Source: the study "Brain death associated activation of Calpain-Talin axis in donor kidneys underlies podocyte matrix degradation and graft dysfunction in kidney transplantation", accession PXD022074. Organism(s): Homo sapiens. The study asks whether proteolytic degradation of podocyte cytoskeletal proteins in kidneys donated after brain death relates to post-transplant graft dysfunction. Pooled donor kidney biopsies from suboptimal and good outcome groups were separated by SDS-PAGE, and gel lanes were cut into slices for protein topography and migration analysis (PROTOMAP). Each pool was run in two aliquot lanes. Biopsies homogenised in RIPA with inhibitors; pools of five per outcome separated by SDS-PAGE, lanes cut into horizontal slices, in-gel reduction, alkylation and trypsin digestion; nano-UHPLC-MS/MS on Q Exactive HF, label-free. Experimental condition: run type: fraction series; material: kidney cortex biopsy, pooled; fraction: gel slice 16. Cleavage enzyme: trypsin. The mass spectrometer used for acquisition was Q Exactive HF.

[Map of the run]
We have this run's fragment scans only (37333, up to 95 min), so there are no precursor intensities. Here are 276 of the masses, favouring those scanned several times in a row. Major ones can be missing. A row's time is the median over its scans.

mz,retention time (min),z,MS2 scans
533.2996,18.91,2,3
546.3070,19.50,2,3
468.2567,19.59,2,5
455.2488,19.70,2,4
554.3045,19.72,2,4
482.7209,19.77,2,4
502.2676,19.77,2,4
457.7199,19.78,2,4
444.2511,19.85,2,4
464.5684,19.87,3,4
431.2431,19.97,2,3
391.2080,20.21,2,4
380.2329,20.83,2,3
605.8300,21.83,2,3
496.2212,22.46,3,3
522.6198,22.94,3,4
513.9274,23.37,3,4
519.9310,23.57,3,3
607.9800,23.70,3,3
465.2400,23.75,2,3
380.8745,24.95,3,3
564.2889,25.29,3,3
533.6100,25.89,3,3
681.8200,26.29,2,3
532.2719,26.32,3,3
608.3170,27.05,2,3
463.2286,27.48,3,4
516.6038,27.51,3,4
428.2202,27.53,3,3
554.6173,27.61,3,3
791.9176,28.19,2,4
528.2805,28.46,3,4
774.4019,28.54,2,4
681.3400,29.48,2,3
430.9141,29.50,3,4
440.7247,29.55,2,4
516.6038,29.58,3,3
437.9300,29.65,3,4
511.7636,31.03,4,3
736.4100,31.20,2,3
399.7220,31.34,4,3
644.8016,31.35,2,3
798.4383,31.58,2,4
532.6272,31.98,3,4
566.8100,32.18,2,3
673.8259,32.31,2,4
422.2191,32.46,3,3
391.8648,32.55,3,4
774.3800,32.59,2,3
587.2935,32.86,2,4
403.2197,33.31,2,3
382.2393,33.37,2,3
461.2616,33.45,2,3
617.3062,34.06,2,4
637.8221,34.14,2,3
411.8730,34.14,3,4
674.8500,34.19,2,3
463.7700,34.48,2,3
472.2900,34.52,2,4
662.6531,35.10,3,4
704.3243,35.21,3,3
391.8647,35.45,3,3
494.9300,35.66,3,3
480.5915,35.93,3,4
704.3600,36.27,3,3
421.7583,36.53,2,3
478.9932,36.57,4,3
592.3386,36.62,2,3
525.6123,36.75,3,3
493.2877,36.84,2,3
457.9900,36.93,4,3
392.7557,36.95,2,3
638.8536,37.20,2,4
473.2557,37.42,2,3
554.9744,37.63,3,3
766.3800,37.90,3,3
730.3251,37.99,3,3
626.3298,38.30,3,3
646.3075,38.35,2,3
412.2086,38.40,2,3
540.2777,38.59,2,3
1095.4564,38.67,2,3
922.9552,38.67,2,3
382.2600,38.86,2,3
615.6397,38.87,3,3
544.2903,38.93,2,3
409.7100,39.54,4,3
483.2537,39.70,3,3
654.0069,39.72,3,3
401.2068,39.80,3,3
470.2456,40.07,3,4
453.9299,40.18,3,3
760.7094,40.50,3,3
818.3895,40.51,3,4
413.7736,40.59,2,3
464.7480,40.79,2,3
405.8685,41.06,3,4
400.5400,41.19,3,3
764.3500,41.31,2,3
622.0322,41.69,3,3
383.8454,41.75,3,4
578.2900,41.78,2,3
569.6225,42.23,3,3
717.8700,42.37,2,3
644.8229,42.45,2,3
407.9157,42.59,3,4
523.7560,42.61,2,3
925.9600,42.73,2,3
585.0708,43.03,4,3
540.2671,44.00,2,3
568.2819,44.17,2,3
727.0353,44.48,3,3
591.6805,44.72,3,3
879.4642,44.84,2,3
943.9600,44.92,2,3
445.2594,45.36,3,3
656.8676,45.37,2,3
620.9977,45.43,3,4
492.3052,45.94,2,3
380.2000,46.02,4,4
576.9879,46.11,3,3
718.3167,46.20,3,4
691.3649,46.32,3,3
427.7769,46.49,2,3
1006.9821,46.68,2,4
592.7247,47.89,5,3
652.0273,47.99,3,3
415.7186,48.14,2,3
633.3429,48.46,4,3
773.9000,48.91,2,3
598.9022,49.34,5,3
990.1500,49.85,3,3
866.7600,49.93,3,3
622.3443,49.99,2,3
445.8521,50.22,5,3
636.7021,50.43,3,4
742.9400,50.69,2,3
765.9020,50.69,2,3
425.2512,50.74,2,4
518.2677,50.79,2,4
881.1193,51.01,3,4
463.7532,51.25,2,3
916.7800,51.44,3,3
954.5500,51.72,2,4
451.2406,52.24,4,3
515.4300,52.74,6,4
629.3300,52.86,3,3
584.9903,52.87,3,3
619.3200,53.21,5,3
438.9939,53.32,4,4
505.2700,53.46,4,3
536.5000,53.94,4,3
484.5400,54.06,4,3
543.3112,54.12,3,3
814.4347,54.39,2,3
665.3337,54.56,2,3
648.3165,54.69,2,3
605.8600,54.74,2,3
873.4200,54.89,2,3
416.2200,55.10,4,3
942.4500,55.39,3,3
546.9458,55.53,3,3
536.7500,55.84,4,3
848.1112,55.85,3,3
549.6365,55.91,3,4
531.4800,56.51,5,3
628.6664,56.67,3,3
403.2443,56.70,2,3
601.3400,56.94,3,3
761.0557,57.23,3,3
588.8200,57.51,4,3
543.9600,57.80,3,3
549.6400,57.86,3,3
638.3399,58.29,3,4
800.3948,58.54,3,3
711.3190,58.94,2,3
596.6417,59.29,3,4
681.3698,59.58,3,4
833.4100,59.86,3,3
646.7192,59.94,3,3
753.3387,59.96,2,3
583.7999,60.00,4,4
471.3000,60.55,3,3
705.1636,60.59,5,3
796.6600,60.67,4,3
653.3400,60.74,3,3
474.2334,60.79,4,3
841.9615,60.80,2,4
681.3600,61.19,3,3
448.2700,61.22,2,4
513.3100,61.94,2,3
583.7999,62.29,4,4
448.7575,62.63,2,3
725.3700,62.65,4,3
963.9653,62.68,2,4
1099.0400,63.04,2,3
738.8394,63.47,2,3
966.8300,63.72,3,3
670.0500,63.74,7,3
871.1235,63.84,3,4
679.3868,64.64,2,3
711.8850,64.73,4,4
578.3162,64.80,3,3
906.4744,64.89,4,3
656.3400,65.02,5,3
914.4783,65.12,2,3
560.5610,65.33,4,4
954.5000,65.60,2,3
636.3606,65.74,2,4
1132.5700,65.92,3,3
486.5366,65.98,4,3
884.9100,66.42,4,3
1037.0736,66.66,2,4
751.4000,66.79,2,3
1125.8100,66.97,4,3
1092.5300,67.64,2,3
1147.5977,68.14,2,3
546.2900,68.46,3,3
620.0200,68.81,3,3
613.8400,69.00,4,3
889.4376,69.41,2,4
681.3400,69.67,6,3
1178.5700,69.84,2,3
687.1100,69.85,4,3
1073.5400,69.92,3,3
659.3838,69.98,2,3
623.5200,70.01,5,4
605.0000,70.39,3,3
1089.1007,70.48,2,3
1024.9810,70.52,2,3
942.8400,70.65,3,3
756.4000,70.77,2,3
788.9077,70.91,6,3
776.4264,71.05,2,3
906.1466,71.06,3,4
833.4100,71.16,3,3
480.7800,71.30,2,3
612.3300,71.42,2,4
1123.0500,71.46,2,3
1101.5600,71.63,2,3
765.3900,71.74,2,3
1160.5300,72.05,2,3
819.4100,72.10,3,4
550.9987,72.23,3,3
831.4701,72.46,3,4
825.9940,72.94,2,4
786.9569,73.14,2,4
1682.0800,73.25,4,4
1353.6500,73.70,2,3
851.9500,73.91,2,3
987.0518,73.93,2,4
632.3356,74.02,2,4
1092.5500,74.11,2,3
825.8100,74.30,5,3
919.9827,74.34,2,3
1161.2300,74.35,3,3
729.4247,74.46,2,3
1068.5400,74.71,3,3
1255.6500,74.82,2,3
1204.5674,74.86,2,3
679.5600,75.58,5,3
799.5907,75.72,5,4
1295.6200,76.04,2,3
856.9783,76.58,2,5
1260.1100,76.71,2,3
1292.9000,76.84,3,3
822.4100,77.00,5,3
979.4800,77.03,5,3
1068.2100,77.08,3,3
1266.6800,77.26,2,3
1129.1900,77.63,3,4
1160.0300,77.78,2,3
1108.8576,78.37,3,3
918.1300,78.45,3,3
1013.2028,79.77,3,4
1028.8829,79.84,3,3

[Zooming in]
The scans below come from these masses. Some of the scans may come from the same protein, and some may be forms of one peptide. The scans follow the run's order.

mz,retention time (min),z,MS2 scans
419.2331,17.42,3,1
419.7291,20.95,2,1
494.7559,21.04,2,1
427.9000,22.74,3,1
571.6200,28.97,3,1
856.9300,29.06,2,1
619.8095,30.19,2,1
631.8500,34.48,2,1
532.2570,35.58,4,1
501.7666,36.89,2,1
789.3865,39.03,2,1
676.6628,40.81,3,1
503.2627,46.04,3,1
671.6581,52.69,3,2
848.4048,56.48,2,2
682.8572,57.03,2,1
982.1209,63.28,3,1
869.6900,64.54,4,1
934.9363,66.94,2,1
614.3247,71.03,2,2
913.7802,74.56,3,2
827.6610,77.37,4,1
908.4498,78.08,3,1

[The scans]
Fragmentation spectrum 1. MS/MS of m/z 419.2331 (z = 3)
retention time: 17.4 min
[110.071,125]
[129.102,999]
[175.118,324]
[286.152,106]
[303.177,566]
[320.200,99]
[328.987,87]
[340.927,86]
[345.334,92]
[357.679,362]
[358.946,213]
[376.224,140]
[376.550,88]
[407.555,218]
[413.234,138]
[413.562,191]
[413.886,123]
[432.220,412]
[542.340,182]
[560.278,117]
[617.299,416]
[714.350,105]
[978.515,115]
Plausible peptides:
* ERKKPGQEGAR (confidence 0.99)
Identified fragments:
* 175.118 = y1
* 286.152 = b2
* 303.177 = y3
* 320.200 = b5(2+)
* 357.679 = y7(2+)
* 413.234 = p-H2O(3+)
* 413.562 = p-NH3(3+)
* 432.220 = y4
* 542.340 = b4
* 560.278 = y5
* 617.299 = y6
* 714.350 = y7

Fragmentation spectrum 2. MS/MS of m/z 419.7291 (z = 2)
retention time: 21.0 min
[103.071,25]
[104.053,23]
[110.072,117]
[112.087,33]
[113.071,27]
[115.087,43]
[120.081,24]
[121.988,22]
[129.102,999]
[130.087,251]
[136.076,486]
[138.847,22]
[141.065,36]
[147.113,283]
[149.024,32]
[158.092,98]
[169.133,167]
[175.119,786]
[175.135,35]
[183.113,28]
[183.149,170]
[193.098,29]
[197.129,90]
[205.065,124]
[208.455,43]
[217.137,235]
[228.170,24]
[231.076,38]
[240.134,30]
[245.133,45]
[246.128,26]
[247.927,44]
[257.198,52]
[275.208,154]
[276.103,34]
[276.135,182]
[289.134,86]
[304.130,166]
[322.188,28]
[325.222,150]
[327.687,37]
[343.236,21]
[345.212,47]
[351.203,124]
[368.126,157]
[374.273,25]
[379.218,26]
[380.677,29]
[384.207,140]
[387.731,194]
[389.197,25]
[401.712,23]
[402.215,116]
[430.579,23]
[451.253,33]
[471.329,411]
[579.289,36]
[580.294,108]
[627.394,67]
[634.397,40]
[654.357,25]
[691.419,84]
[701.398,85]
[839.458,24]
Plausible peptides:
* M(ox)GYPVKK (confidence 0.99)
Identified fragments:
* 104.053 = imm M
* 129.102 = y1-H2O
* 130.087 = y1-NH3
* 136.076 = imm Y
* 141.065 = b2-CH4SO
* 147.113 = y1
* 205.065 = b2
* 257.198 = y2-H2O
* 275.208 = y2
* 304.130 = b3-CH4SO
* 325.222 = internal-PVK
* 368.126 = b3
* 374.273 = y3
* 387.731 = p-CH4SO(2+)
* 471.329 = y4
* 634.397 = y5
* 691.419 = y6

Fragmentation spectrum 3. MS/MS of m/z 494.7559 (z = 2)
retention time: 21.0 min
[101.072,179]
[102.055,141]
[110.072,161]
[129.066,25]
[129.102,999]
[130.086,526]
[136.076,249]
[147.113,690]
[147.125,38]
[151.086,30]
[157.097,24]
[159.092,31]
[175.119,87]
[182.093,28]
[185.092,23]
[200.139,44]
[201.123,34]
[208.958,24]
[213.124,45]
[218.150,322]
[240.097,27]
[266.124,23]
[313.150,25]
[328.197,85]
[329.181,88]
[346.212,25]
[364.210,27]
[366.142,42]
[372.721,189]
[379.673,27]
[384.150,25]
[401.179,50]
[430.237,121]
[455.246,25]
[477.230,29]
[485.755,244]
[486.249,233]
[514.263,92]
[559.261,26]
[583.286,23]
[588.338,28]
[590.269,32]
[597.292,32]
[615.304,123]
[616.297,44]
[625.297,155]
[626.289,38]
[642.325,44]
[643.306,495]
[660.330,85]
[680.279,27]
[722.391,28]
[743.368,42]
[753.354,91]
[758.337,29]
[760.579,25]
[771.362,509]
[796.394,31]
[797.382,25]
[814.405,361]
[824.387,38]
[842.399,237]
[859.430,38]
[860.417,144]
Plausible peptides:
* EDRLEQAK (confidence 0.99)
Identified fragments:
* 101.072 = imm Q
* 102.055 = a1
* 129.102 = y1-H2O
* 130.086 = y1-NH3
* 147.113 = y1
* 200.139 = y2-H2O
* 201.123 = y2-NH3
* 218.150 = y2
* 313.150 = b5-H2O(2+)
* 328.197 = y3-H2O
* 329.181 = y3-NH3
* 346.212 = y3
* 364.210 = y6-NH3(2+)
* 372.721 = y6(2+)
* 384.150 = b3-NH3
* 401.179 = b3
* 430.237 = y7(2+)
* 485.755 = p-H2O(2+)
* 486.249 = p-NH3(2+)
* 514.263 = b4
* 588.338 = y5
* 625.297 = b5-H2O
* 626.289 = b5-NH3
* 643.306 = b5
* 743.368 = a6
* 753.354 = b6-H2O
* 771.362 = b6
* 814.405 = a7
* 824.387 = b7-H2O
* 842.399 = b7

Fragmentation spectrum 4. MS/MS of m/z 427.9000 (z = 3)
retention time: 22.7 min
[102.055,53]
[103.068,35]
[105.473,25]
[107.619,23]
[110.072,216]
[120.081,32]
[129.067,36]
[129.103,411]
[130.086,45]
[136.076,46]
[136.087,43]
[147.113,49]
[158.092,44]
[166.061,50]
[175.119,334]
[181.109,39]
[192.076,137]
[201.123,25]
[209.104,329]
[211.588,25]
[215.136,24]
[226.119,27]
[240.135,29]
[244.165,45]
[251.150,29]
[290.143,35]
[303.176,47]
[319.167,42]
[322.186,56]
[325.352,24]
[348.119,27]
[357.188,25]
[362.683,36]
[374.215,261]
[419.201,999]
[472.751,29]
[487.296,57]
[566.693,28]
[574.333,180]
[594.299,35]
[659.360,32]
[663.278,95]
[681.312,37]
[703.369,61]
Plausible peptides:
* AHLEKESIAQR (confidence 0.99)
Identified fragments:
* 102.055 = imm E
* 110.072 = imm H
* 158.092 = y1-NH3
* 175.119 = y1
* 181.109 = a2
* 209.104 = b2
* 226.119 = b4(2+)
* 303.176 = y2
* 322.186 = b3
* 357.188 = y3-NH3
* 374.215 = y3
* 487.296 = y4
* 574.333 = y5
* 703.369 = y6

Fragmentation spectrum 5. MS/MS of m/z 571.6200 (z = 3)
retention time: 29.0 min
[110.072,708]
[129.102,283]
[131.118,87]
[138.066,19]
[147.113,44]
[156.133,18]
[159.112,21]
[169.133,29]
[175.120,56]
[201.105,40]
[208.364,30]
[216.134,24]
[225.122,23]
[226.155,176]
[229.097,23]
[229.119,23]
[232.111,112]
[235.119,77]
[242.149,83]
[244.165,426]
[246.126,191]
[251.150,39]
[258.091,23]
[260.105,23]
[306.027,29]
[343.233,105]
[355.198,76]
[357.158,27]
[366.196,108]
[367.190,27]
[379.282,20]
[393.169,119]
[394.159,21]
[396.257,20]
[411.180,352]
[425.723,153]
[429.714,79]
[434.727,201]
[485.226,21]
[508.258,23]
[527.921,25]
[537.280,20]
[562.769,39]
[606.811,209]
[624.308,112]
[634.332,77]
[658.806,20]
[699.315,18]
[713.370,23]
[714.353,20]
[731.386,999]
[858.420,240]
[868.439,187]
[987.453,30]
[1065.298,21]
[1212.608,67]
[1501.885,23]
Plausible peptides:
* IQC(cam)VPKEPHSFQSR (confidence 0.90)
Identified fragments:
* 110.072 = imm H
* 175.120 = y1
* 225.122 = b2-NH3
* 242.149 = b2
* 355.198 = internal-PKE
* 357.158 = internal-C(cam)VP
* 429.714 = y7(2+)
* 485.226 = y8-H2O(2+)
* 537.280 = y4
* 606.811 = y10(2+)
* 624.308 = y5
* 858.420 = y7
* 987.453 = y8
* 1212.608 = y10

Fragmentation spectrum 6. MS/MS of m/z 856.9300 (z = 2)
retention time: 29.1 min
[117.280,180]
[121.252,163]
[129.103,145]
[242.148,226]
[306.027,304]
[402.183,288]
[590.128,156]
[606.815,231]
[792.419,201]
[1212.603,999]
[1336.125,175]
The same neutral mass as scan 5, in a different charge state and at about the same time. Recurring here: scan 5's b2, y10 and y10(2+).
Plausible peptides:
* IQC(cam)VPKEPHSFQSR (confidence 0.60)
Identified fragments:
* 242.148 = b2
* 402.183 = b3
* 606.815 = y10(2+)
* 1212.603 = y10

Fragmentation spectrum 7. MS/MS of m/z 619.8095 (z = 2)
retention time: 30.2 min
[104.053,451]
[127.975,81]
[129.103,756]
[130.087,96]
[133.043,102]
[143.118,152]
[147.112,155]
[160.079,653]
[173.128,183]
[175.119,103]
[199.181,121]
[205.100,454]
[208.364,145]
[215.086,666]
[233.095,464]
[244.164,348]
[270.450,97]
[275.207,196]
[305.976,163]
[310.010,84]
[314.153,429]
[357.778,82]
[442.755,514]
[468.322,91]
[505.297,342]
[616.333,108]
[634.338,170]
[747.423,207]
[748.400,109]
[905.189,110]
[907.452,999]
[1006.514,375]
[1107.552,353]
Plausible peptides:
* MTVC(cam)LETEKK (confidence 0.99)
Identified fragments:
* 104.053 = imm M
* 129.103 = y1-H2O
* 130.087 = y1-NH3
* 133.043 = imm C(cam)
* 147.112 = y1
* 205.100 = a2
* 215.086 = b2-H2O
* 233.095 = b2
* 275.207 = y2
* 314.153 = b3-H2O
* 505.297 = y4
* 616.333 = y5-H2O
* 634.338 = y5
* 747.423 = y6
* 907.452 = y7
* 1006.514 = y8

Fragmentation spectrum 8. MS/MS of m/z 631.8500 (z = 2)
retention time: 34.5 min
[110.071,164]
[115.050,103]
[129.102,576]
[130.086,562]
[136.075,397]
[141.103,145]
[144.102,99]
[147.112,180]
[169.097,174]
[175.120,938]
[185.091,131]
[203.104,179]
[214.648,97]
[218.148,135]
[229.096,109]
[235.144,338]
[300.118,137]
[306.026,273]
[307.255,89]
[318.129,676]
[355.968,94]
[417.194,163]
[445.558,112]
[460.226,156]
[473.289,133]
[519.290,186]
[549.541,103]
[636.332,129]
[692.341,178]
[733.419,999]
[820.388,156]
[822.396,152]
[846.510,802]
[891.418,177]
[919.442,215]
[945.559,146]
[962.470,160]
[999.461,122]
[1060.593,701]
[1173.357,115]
Plausible peptides:
* TTDVLTIKTDR (confidence 0.99)
Identified fragments:
* 175.120 = y1
* 185.091 = b2-H2O
* 203.104 = b2
* 300.118 = b3-H2O
* 318.129 = b3
* 417.194 = b4
* 473.289 = y8(2+)
* 519.290 = y4
* 733.419 = y6
* 846.510 = y7
* 945.559 = y8
* 1060.593 = y9

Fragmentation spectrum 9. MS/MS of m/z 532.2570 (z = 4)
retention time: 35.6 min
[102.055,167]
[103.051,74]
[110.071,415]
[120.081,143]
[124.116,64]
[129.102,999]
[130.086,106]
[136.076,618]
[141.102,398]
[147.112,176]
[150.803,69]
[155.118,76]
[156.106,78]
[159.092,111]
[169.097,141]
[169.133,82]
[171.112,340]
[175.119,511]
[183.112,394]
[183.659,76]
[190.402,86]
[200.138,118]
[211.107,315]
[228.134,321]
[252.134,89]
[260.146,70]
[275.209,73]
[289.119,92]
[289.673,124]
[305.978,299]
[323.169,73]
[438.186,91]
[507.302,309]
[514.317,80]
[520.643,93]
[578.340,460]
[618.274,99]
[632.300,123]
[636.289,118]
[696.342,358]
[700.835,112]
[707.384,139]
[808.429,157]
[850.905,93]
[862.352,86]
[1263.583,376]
Plausible peptides:
* LNPTWNHPDQDTEAGFKR (confidence 0.99)
Identified fragments:
* 102.055 = imm E
* 110.071 = imm H
* 120.081 = imm F
* 159.092 = imm W
* 175.119 = y1
* 200.138 = a2
* 211.107 = b2-NH3
* 228.134 = b2
* 289.673 = y5(2+)
* 438.186 = internal-WNH
* 507.302 = y4
* 578.340 = y5
* 632.300 = y11(2+)
* 636.289 = internal-PTWNH
* 700.835 = y12(2+)
* 707.384 = y6
* 808.429 = y7
* 850.905 = y14(2+)
* 1263.583 = y11

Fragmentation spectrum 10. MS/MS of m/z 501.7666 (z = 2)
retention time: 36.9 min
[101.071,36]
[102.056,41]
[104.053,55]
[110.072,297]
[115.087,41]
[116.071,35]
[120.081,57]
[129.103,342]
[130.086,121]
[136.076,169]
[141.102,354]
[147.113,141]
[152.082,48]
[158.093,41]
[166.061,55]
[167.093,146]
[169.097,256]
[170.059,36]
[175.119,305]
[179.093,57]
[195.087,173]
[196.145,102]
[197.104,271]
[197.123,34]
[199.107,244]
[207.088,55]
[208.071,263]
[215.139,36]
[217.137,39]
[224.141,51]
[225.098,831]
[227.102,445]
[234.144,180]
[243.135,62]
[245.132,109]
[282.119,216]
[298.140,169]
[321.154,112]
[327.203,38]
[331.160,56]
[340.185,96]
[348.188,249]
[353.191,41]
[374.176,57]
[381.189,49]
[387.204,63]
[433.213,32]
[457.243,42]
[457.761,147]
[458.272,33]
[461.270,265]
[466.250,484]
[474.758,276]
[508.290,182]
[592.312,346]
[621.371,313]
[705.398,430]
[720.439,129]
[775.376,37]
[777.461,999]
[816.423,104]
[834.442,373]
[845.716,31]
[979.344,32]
Plausible peptides:
* APEIMLNSK (confidence 0.99)
Identified fragments:
* 102.056 = imm E
* 104.053 = imm M
* 129.103 = y1-H2O
* 130.086 = y1-NH3
* 141.102 = a2
* 147.113 = y1
* 169.097 = b2
* 234.144 = y2
* 298.140 = b3
* 331.160 = y3-NH3
* 340.185 = internal-PEI
* 348.188 = y3
* 374.176 = internal-EIM
* 457.243 = y8-H2O(2+)
* 461.270 = y4
* 466.250 = y8(2+)
* 592.312 = y5
* 705.398 = y6
* 816.423 = y7-H2O
* 834.442 = y7

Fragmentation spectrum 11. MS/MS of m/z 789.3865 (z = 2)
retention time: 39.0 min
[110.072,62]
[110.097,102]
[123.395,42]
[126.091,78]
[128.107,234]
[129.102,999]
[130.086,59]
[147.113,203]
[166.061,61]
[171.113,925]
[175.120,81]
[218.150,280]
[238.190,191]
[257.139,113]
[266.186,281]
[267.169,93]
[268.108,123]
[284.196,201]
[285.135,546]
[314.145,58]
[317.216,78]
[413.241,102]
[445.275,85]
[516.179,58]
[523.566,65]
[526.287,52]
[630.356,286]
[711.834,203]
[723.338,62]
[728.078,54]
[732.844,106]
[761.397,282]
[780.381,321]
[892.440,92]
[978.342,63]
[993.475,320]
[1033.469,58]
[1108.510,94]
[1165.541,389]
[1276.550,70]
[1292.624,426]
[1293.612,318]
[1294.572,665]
Plausible peptides:
* (ac)-LKEGDTMMGQQVAK (confidence 0.85)
Identified fragments:
* 128.107 = a1
* 129.102 = y1-H2O
* 130.086 = y1-NH3
* 147.113 = y1
* 171.113 = internal-VA
* 218.150 = y2
* 266.186 = b2-H2O
* 267.169 = b2-NH3
* 284.196 = b2
* 314.145 = internal-GQQ
* 317.216 = y3
* 413.241 = b3
* 445.275 = y4
* 630.356 = y6
* 711.834 = y13(2+)
* 761.397 = y7
* 780.381 = p-H2O(2+)
* 892.440 = y8
* 993.475 = y9
* 1108.510 = y10
* 1165.541 = y11
* 1276.550 = y12-H2O
* 1294.572 = y12

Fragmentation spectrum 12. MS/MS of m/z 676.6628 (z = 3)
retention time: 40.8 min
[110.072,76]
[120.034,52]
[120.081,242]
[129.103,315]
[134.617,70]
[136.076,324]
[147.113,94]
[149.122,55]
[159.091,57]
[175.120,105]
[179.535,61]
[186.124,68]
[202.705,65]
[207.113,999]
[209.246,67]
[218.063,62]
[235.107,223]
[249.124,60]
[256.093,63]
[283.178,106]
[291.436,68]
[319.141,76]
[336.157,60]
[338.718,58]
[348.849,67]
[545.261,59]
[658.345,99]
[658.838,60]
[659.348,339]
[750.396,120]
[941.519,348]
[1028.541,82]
Plausible peptides:
* SFTETM(ox)SSLSPGKPWQTK (confidence 0.90)
Identified fragments:
* 120.081 = imm F
* 129.103 = y1-H2O
* 147.113 = y1
* 159.091 = imm W
* 186.124 = internal-GK
* 207.113 = a2
* 235.107 = b2
* 249.124 = internal-FT
* 283.178 = internal-PGK
* 336.157 = b3
* 545.261 = y4-NH3
* 658.345 = y12(2+)
* 659.348 = y5
* 941.519 = y8
* 1028.541 = y9

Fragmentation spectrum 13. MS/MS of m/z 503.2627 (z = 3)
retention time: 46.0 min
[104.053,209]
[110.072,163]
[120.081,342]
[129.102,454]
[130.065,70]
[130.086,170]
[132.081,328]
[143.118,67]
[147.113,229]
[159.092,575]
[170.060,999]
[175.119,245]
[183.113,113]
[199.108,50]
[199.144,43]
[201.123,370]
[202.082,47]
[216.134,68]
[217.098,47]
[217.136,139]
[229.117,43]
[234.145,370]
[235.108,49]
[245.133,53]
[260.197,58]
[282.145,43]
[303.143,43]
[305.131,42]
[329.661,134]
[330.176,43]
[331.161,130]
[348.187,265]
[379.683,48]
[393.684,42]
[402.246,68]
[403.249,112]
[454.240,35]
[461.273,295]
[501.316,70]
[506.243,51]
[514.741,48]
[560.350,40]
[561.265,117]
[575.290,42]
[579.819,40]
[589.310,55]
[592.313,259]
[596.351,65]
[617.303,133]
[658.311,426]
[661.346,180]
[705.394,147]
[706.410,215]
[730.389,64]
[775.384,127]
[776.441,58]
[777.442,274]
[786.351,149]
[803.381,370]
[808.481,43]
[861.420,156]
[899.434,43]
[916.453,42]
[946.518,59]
Against scan 10, this peptide measures about 505.25 Da heavier. Shared peaks include scan 10's y1, y2, y3, y4, y5 and y6. Moved by the same mass: scan 10's b3 to 803.381 (b6 here).
Plausible peptides:
* WYRAPEIMLNSK (confidence 0.99)
Identified fragments:
* 104.053 = imm M
* 129.102 = y1-H2O
* 130.086 = y1-NH3
* 147.113 = y1
* 159.092 = imm W
* 216.134 = y2-H2O
* 234.145 = y2
* 330.176 = y3-H2O
* 331.161 = y3-NH3
* 348.187 = y3
* 393.684 = b6-NH3(2+)
* 454.240 = internal-RAPE
* 461.273 = y4
* 506.243 = b3
* 575.290 = y5-NH3
* 579.819 = y10(2+)
* 592.313 = y5
* 661.346 = y11(2+)
* 705.394 = y6
* 775.384 = a6
* 786.351 = b6-NH3
* 803.381 = b6
* 899.434 = b7-NH3
* 916.453 = b7

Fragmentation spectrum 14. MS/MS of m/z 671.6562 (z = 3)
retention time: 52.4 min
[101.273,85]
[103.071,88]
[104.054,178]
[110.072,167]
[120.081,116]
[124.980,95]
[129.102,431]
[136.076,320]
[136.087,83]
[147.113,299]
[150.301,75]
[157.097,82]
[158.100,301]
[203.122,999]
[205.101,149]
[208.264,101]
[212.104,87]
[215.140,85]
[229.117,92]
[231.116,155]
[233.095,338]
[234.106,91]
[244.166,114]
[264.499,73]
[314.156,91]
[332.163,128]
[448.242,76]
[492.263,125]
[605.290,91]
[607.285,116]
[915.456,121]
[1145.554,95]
Plausible peptides:
* MVTMVEIDQM(ox)VIDGC(cam)KK (confidence 0.85)
Identified fragments:
* 104.054 = imm M
* 129.102 = y1-H2O
* 147.113 = y1
* 203.122 = a2
* 205.101 = internal-TM-CO
* 229.117 = internal-VE
* 231.116 = b2
* 233.095 = internal-TM
* 314.156 = b3-H2O
* 332.163 = b3
* 492.263 = y4
* 605.290 = y10(2+)
* 607.285 = y5

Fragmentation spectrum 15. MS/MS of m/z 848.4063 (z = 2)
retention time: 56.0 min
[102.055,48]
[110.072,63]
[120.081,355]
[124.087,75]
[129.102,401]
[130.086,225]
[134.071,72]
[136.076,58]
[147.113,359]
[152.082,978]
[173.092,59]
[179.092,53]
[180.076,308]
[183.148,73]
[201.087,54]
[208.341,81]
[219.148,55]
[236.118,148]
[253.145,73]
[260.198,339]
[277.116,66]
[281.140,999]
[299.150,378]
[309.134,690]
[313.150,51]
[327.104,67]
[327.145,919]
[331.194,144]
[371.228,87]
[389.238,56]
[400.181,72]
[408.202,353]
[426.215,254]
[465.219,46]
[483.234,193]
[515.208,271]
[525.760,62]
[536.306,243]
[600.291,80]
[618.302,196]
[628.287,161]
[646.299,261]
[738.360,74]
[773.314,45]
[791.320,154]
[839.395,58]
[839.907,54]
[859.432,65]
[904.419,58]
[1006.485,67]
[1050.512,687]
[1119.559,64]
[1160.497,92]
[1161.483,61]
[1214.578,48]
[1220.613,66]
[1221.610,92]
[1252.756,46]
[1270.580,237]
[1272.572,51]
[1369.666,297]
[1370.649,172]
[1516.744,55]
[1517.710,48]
Plausible peptides:
* (ac)-HFVGYPTNSDFELK (confidence 0.85)
Identified fragments:
* 102.055 = imm E
* 110.072 = imm H
* 120.081 = imm F
* 129.102 = y1-H2O
* 130.086 = y1-NH3
* 136.076 = imm Y
* 147.113 = y1
* 152.082 = a1
* 180.076 = b1
* 260.198 = y2
* 277.116 = internal-FE
* 299.150 = a2
* 309.134 = b2-H2O
* 313.150 = internal-PTN
* 327.145 = b2
* 371.228 = y3-H2O
* 389.238 = y3
* 400.181 = internal-PTNS
* 408.202 = b3-H2O
* 426.215 = b3
* 465.219 = b4-H2O
* 483.234 = b4
* 515.208 = internal-PTNSD
* 525.760 = y9(2+)
* 536.306 = y4
* 618.302 = a5
* 628.287 = b5-H2O
* 646.299 = b5
* 738.360 = y6
* 839.395 = p-H2O(2+)
* 1050.512 = y9
* 1160.497 = b10
* 1270.580 = y11
* 1369.666 = y12
* 1516.744 = y13

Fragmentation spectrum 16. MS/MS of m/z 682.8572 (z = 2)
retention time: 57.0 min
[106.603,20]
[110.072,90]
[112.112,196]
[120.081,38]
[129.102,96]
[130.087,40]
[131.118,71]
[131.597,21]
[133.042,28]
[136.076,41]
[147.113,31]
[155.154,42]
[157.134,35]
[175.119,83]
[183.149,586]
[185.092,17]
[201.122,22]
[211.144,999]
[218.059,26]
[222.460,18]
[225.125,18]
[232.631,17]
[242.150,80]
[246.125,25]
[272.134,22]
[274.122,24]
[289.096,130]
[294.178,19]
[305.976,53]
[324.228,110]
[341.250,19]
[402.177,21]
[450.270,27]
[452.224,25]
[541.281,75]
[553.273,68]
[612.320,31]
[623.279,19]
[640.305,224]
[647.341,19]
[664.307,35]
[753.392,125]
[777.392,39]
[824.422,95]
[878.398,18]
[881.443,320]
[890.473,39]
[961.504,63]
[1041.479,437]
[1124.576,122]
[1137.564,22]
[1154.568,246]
Plausible peptides:
* (+26)-IAIC(cam)GAISTYNR (confidence 0.85)
Identified fragments:
* 112.112 = a1
* 133.042 = imm C(cam)
* 136.076 = imm Y
* 175.119 = y1
* 183.149 = a2
* 201.122 = internal-IS
* 211.144 = b2
* 218.059 = internal-C(cam)G
* 242.150 = internal-GAI
* 246.125 = internal-IC(cam)-CO
* 272.134 = y2-NH3
* 274.122 = internal-IC(cam)
* 289.096 = internal-C(cam)GA
* 324.228 = b3
* 452.224 = y3
* 541.281 = b5
* 553.273 = y4
* 612.320 = b6
* 623.279 = y5-NH3
* 640.305 = y5
* 753.392 = y6
* 824.422 = y7
* 881.443 = y8
* 1041.479 = y9
* 1154.568 = y10

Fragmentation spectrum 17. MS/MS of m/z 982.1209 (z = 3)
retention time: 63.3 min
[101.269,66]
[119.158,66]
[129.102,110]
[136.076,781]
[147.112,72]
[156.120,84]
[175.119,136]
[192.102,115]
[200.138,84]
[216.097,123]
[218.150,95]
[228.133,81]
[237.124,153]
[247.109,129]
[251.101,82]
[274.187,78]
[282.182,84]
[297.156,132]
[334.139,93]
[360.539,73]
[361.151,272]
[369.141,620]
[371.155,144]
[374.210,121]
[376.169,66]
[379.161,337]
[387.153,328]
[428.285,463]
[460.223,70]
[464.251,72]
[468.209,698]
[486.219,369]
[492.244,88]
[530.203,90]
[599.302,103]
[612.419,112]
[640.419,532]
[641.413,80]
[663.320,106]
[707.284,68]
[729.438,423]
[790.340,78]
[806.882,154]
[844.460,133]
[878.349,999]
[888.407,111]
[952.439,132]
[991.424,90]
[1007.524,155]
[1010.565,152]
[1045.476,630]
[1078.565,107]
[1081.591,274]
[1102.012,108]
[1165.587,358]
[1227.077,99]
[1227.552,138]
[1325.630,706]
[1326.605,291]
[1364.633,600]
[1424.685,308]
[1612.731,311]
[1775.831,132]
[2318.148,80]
Plausible peptides:
* YTNLSYIGEGAYGMVC(cam)SAYDNVNKVR (confidence 0.99)
Identified fragments:
* 136.076 = imm Y
* 175.119 = y1
* 200.138 = internal-NL-CO
* 216.097 = internal-TN
* 228.133 = internal-NL
* 237.124 = a2
* 247.109 = b2-H2O
* 251.101 = internal-SY
* 274.187 = y2
* 361.151 = b3-H2O
* 379.161 = b3
* 464.251 = a4
* 492.244 = b4
* 663.320 = y11(2+)
* 729.438 = y6
* 806.882 = y14(2+)
* 844.460 = y7
* 888.407 = y15(2+)
* 952.439 = y17(2+)
* 1007.524 = y8
* 1045.476 = y19(2+)
* 1078.565 = y9
* 1102.012 = y20(2+)
* 1165.587 = y10
* 1227.077 = y22(2+)
* 1325.630 = y11
* 1424.685 = y12
* 1612.731 = y14
* 1775.831 = y15

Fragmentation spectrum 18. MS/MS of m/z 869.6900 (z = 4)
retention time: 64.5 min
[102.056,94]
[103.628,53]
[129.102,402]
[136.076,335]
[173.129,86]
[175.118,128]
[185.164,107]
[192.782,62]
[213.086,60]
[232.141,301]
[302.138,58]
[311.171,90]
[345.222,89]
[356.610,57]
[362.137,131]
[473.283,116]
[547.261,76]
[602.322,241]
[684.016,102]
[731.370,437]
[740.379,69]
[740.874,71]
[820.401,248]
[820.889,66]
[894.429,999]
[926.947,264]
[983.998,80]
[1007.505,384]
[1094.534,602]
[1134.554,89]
Plausible peptides:
* VLKQDGKYFTQGNC(cam)VNLTEALSLYEEQLGR with an M+2 precursor (confidence 0.85)
Identified fragments:
* 102.056 = imm E
* 136.076 = imm Y
* 175.118 = y1
* 185.164 = a2
* 232.141 = y2
* 345.222 = y3
* 473.283 = y4
* 547.261 = b14(3+)
* 602.322 = y5
* 731.370 = y6
* 740.379 = b13(2+)
* 820.401 = b14(2+)
* 894.429 = y7
* 926.947 = b16(2+)
* 1007.505 = y8
* 1094.534 = y9

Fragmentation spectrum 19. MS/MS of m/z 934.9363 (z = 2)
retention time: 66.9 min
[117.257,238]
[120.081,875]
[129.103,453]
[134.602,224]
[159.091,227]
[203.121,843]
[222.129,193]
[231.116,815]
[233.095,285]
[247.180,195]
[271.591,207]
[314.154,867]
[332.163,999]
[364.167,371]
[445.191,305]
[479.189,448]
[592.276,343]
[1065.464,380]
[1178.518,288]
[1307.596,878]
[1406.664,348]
Plausible peptides:
* MVTMVEIDQMVIDGC(cam)K (confidence 0.99)
Identified fragments:
* 129.103 = y1-H2O
* 203.121 = a2
* 231.116 = b2
* 233.095 = internal-TM
* 314.154 = b3-H2O
* 332.163 = b3
* 364.167 = y3
* 445.191 = b4-H2O
* 479.189 = y4
* 592.276 = y5
* 1065.464 = y9
* 1178.518 = b10
* 1307.596 = y11
* 1406.664 = y12

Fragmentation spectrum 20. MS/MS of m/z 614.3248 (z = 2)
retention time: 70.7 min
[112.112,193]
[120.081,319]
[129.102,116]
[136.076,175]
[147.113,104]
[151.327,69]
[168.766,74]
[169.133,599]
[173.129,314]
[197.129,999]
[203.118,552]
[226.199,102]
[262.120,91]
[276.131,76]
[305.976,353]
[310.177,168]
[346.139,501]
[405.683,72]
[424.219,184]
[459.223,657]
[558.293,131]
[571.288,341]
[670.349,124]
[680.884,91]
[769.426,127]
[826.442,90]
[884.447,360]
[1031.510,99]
Plausible peptides:
* (+26)-LGFDVVFNYK (confidence 0.90)
Identified fragments:
* 112.112 = a1
* 120.081 = imm F
* 129.102 = y1-H2O
* 136.076 = imm Y
* 147.113 = y1
* 169.133 = a2
* 197.129 = b2
* 262.120 = internal-FN
* 310.177 = y2
* 424.219 = y3
* 459.223 = b4
* 558.293 = b5
* 571.288 = y4
* 670.349 = y5
* 769.426 = y6
* 884.447 = y7
* 1031.510 = y8

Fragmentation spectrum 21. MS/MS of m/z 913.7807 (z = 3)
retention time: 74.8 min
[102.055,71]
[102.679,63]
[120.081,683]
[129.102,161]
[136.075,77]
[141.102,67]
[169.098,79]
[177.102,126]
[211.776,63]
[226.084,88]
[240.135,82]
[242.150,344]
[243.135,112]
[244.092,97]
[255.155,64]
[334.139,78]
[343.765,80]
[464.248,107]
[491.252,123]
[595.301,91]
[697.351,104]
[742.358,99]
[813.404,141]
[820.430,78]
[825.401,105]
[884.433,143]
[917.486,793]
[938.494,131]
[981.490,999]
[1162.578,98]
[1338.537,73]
Plausible peptides:
* IQYKEYIIEGFENMPAAFMGM(ox)LK (confidence 0.75)
* IQYKEYIIEGFENMPAAFM(ox)GMLK (confidence 0.15)
Positional isomers that this scan does not fully resolve.
Identified fragments (first sequence):
* 102.055 = imm E
* 120.081 = imm F
* 129.102 = y1-H2O
* 136.075 = imm Y
* 141.102 = internal-PA-CO
* 169.098 = internal-PA
* 226.084 = internal-EN-H2O
* 240.135 = internal-PAA
* 242.150 = b2
* 243.135 = internal-IE
* 244.092 = internal-EN
* 334.139 = internal-EGF
* 464.248 = y4
* 491.252 = y9(2+)
* 595.301 = y5
* 742.358 = y6
* 813.404 = y7
* 825.401 = b6
* 884.433 = y8
* 917.486 = y9-CH4SO
* 938.494 = b7
* 981.490 = y9
* 1162.578 = y11-CH4SO

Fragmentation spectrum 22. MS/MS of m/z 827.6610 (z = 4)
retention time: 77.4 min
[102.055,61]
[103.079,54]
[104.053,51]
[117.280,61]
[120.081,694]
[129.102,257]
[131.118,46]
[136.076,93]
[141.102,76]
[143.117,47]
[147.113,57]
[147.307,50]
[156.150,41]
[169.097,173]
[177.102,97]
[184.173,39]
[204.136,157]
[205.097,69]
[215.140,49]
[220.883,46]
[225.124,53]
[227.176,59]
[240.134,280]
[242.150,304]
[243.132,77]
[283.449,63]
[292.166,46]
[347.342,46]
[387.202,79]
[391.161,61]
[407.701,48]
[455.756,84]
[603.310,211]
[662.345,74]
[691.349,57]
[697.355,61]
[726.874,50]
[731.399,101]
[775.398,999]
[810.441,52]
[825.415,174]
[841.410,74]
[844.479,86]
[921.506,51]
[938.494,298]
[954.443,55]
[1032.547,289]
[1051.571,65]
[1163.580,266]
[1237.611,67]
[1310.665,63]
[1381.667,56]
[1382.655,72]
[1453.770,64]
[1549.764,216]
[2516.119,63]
Plausible peptides:
* IQYKEYIIEGFENMPAAFMGMLKGDNLGK (confidence 0.99)
Identified fragments:
* 102.055 = imm E
* 104.053 = imm M
* 120.081 = imm F
* 129.102 = y1-H2O
* 136.076 = imm Y
* 141.102 = internal-PA-CO
* 147.113 = y1
* 169.097 = internal-PA
* 177.102 = internal-GF-CO
* 204.136 = y2
* 205.097 = internal-GF
* 215.140 = internal-IE-CO
* 225.124 = b2-NH3
* 227.176 = internal-II
* 240.134 = internal-PAA
* 242.150 = b2
* 243.132 = internal-IE
* 292.166 = internal-YK
* 387.202 = b3-H2O
* 391.161 = internal-FEN
* 603.310 = y6
* 662.345 = b5
* 691.349 = y13(2+)
* 726.874 = y14(2+)
* 731.399 = y7
* 775.398 = y15(2+)
* 825.415 = b6
* 844.479 = y8
* 938.494 = b7
* 1032.547 = y10
* 1051.571 = b8
* 1163.580 = y11
* 1310.665 = y12
* 1381.667 = b24(2+)
* 1549.764 = y15

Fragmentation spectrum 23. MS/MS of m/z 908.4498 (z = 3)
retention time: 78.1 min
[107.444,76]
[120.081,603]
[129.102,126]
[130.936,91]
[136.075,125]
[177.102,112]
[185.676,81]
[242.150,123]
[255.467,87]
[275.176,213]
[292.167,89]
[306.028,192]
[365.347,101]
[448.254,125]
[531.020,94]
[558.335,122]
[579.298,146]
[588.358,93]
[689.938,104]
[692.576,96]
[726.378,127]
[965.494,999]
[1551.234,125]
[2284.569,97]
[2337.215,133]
Compared with scan 22, the neutral mass is about 584.29 Da lighter. The peaks in common include scan 22's b2. Moved by the same mass: that scan's y10 to 448.254 (y4 here), y11 to 579.298 (y5 here), y15 to 965.494 (y9 here).
Plausible peptides:
* IQYKEYIIEGFENMPAAFMGMLK (confidence 0.60)
Identified fragments:
* 120.081 = imm F
* 129.102 = y1-H2O
* 136.075 = imm Y
* 242.150 = b2
* 292.167 = internal-YK
* 448.254 = y4
* 579.298 = y5
* 965.494 = y9

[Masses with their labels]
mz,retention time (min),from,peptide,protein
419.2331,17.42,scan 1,ERKKPGQEGAR,MRPS9
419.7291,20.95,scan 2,M(ox)GYPVKK,MRPS35
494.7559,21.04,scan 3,EDRLEQAK,STING1
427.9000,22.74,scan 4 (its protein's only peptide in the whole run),AHLEKESIAQR,ALG5 (rests on one peptide)
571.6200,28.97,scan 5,IQC(cam)VPKEPHSFQSR,MYG1
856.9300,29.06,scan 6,IQC(cam)VPKEPHSFQSR (uncertain),"MYG1, if the peptide is right"
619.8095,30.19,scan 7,MTVC(cam)LETEKK,BLVRA
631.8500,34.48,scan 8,TTDVLTIKTDR,MRPS35
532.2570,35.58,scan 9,LNPTWNHPDQDTEAGFKR,MYG1
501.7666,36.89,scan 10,APEIMLNSK,MAPK1 (or a close relative)
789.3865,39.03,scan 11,(ac)-LKEGDTMMGQQVAK,PTGR1
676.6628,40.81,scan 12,SFTETM(ox)SSLSPGKPWQTK,MYG1
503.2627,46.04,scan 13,WYRAPEIMLNSK,MAPK1 (or a close relative)
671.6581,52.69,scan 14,MVTMVEIDQM(ox)VIDGC(cam)KK,SMS
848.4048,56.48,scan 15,(ac)-HFVGYPTNSDFELK,PTGR1
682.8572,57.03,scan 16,(+26)-IAIC(cam)GAISTYNR,PTGR1
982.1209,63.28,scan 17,YTNLSYIGEGAYGMVC(cam)SAYDNVNKVR,MAPK1
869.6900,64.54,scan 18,VLKQDGKYFTQGNC(cam)VNLTEALSLYEEQLGR with an M+2 precursor,SMS
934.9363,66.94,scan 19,MVTMVEIDQMVIDGC(cam)K,SMS
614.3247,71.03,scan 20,(+26)-LGFDVVFNYK,PTGR1
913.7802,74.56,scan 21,IQYKEYIIEGFENMPAAFMGM(ox)LK (site uncertain),PTGR1
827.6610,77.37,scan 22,IQYKEYIIEGFENMPAAFMGMLKGDNLGK,PTGR1
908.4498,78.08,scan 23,IQYKEYIIEGFENMPAAFMGMLK (uncertain),"PTGR1, if the peptide is right"

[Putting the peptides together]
- Scans 2 and 8: 2 peptides of Small ribosomal subunit protein mS35 (MRPS35, P82673). These scans cover residues 87-93 and 201-211 of its 323 residues.
- Scans 5, 9 and 12: 3 peptides of MYG1 exonuclease (MYG1, Q9HB07). These scans cover residues 111-128, 202-219 and 303-316 of its 376 residues. Scan 6 may belong here too.
- Scans 10, 13 and 17: 3 peptides of Mitogen-activated protein kinase 1 (MAPK1, P28482). These scans cover residues 25-50 and 192-203 of its 360 residues. 2 of the peptides could also come from a close relative.
- Scans 11, 15, 16, 20, 21 and 22: 6 peptides of Prostaglandin reductase 1 (PTGR1, Q14914). These scans cover residues 12-25, 57-70, 185-194, 236-247 and 296-324 of its 329 residues. Scan 23 may belong here too.
- Scans 14, 18 and 19: 3 peptides of Spermine synthase (SMS, P52788). These scans cover residues 215-231 and 305-334 of its 366 residues.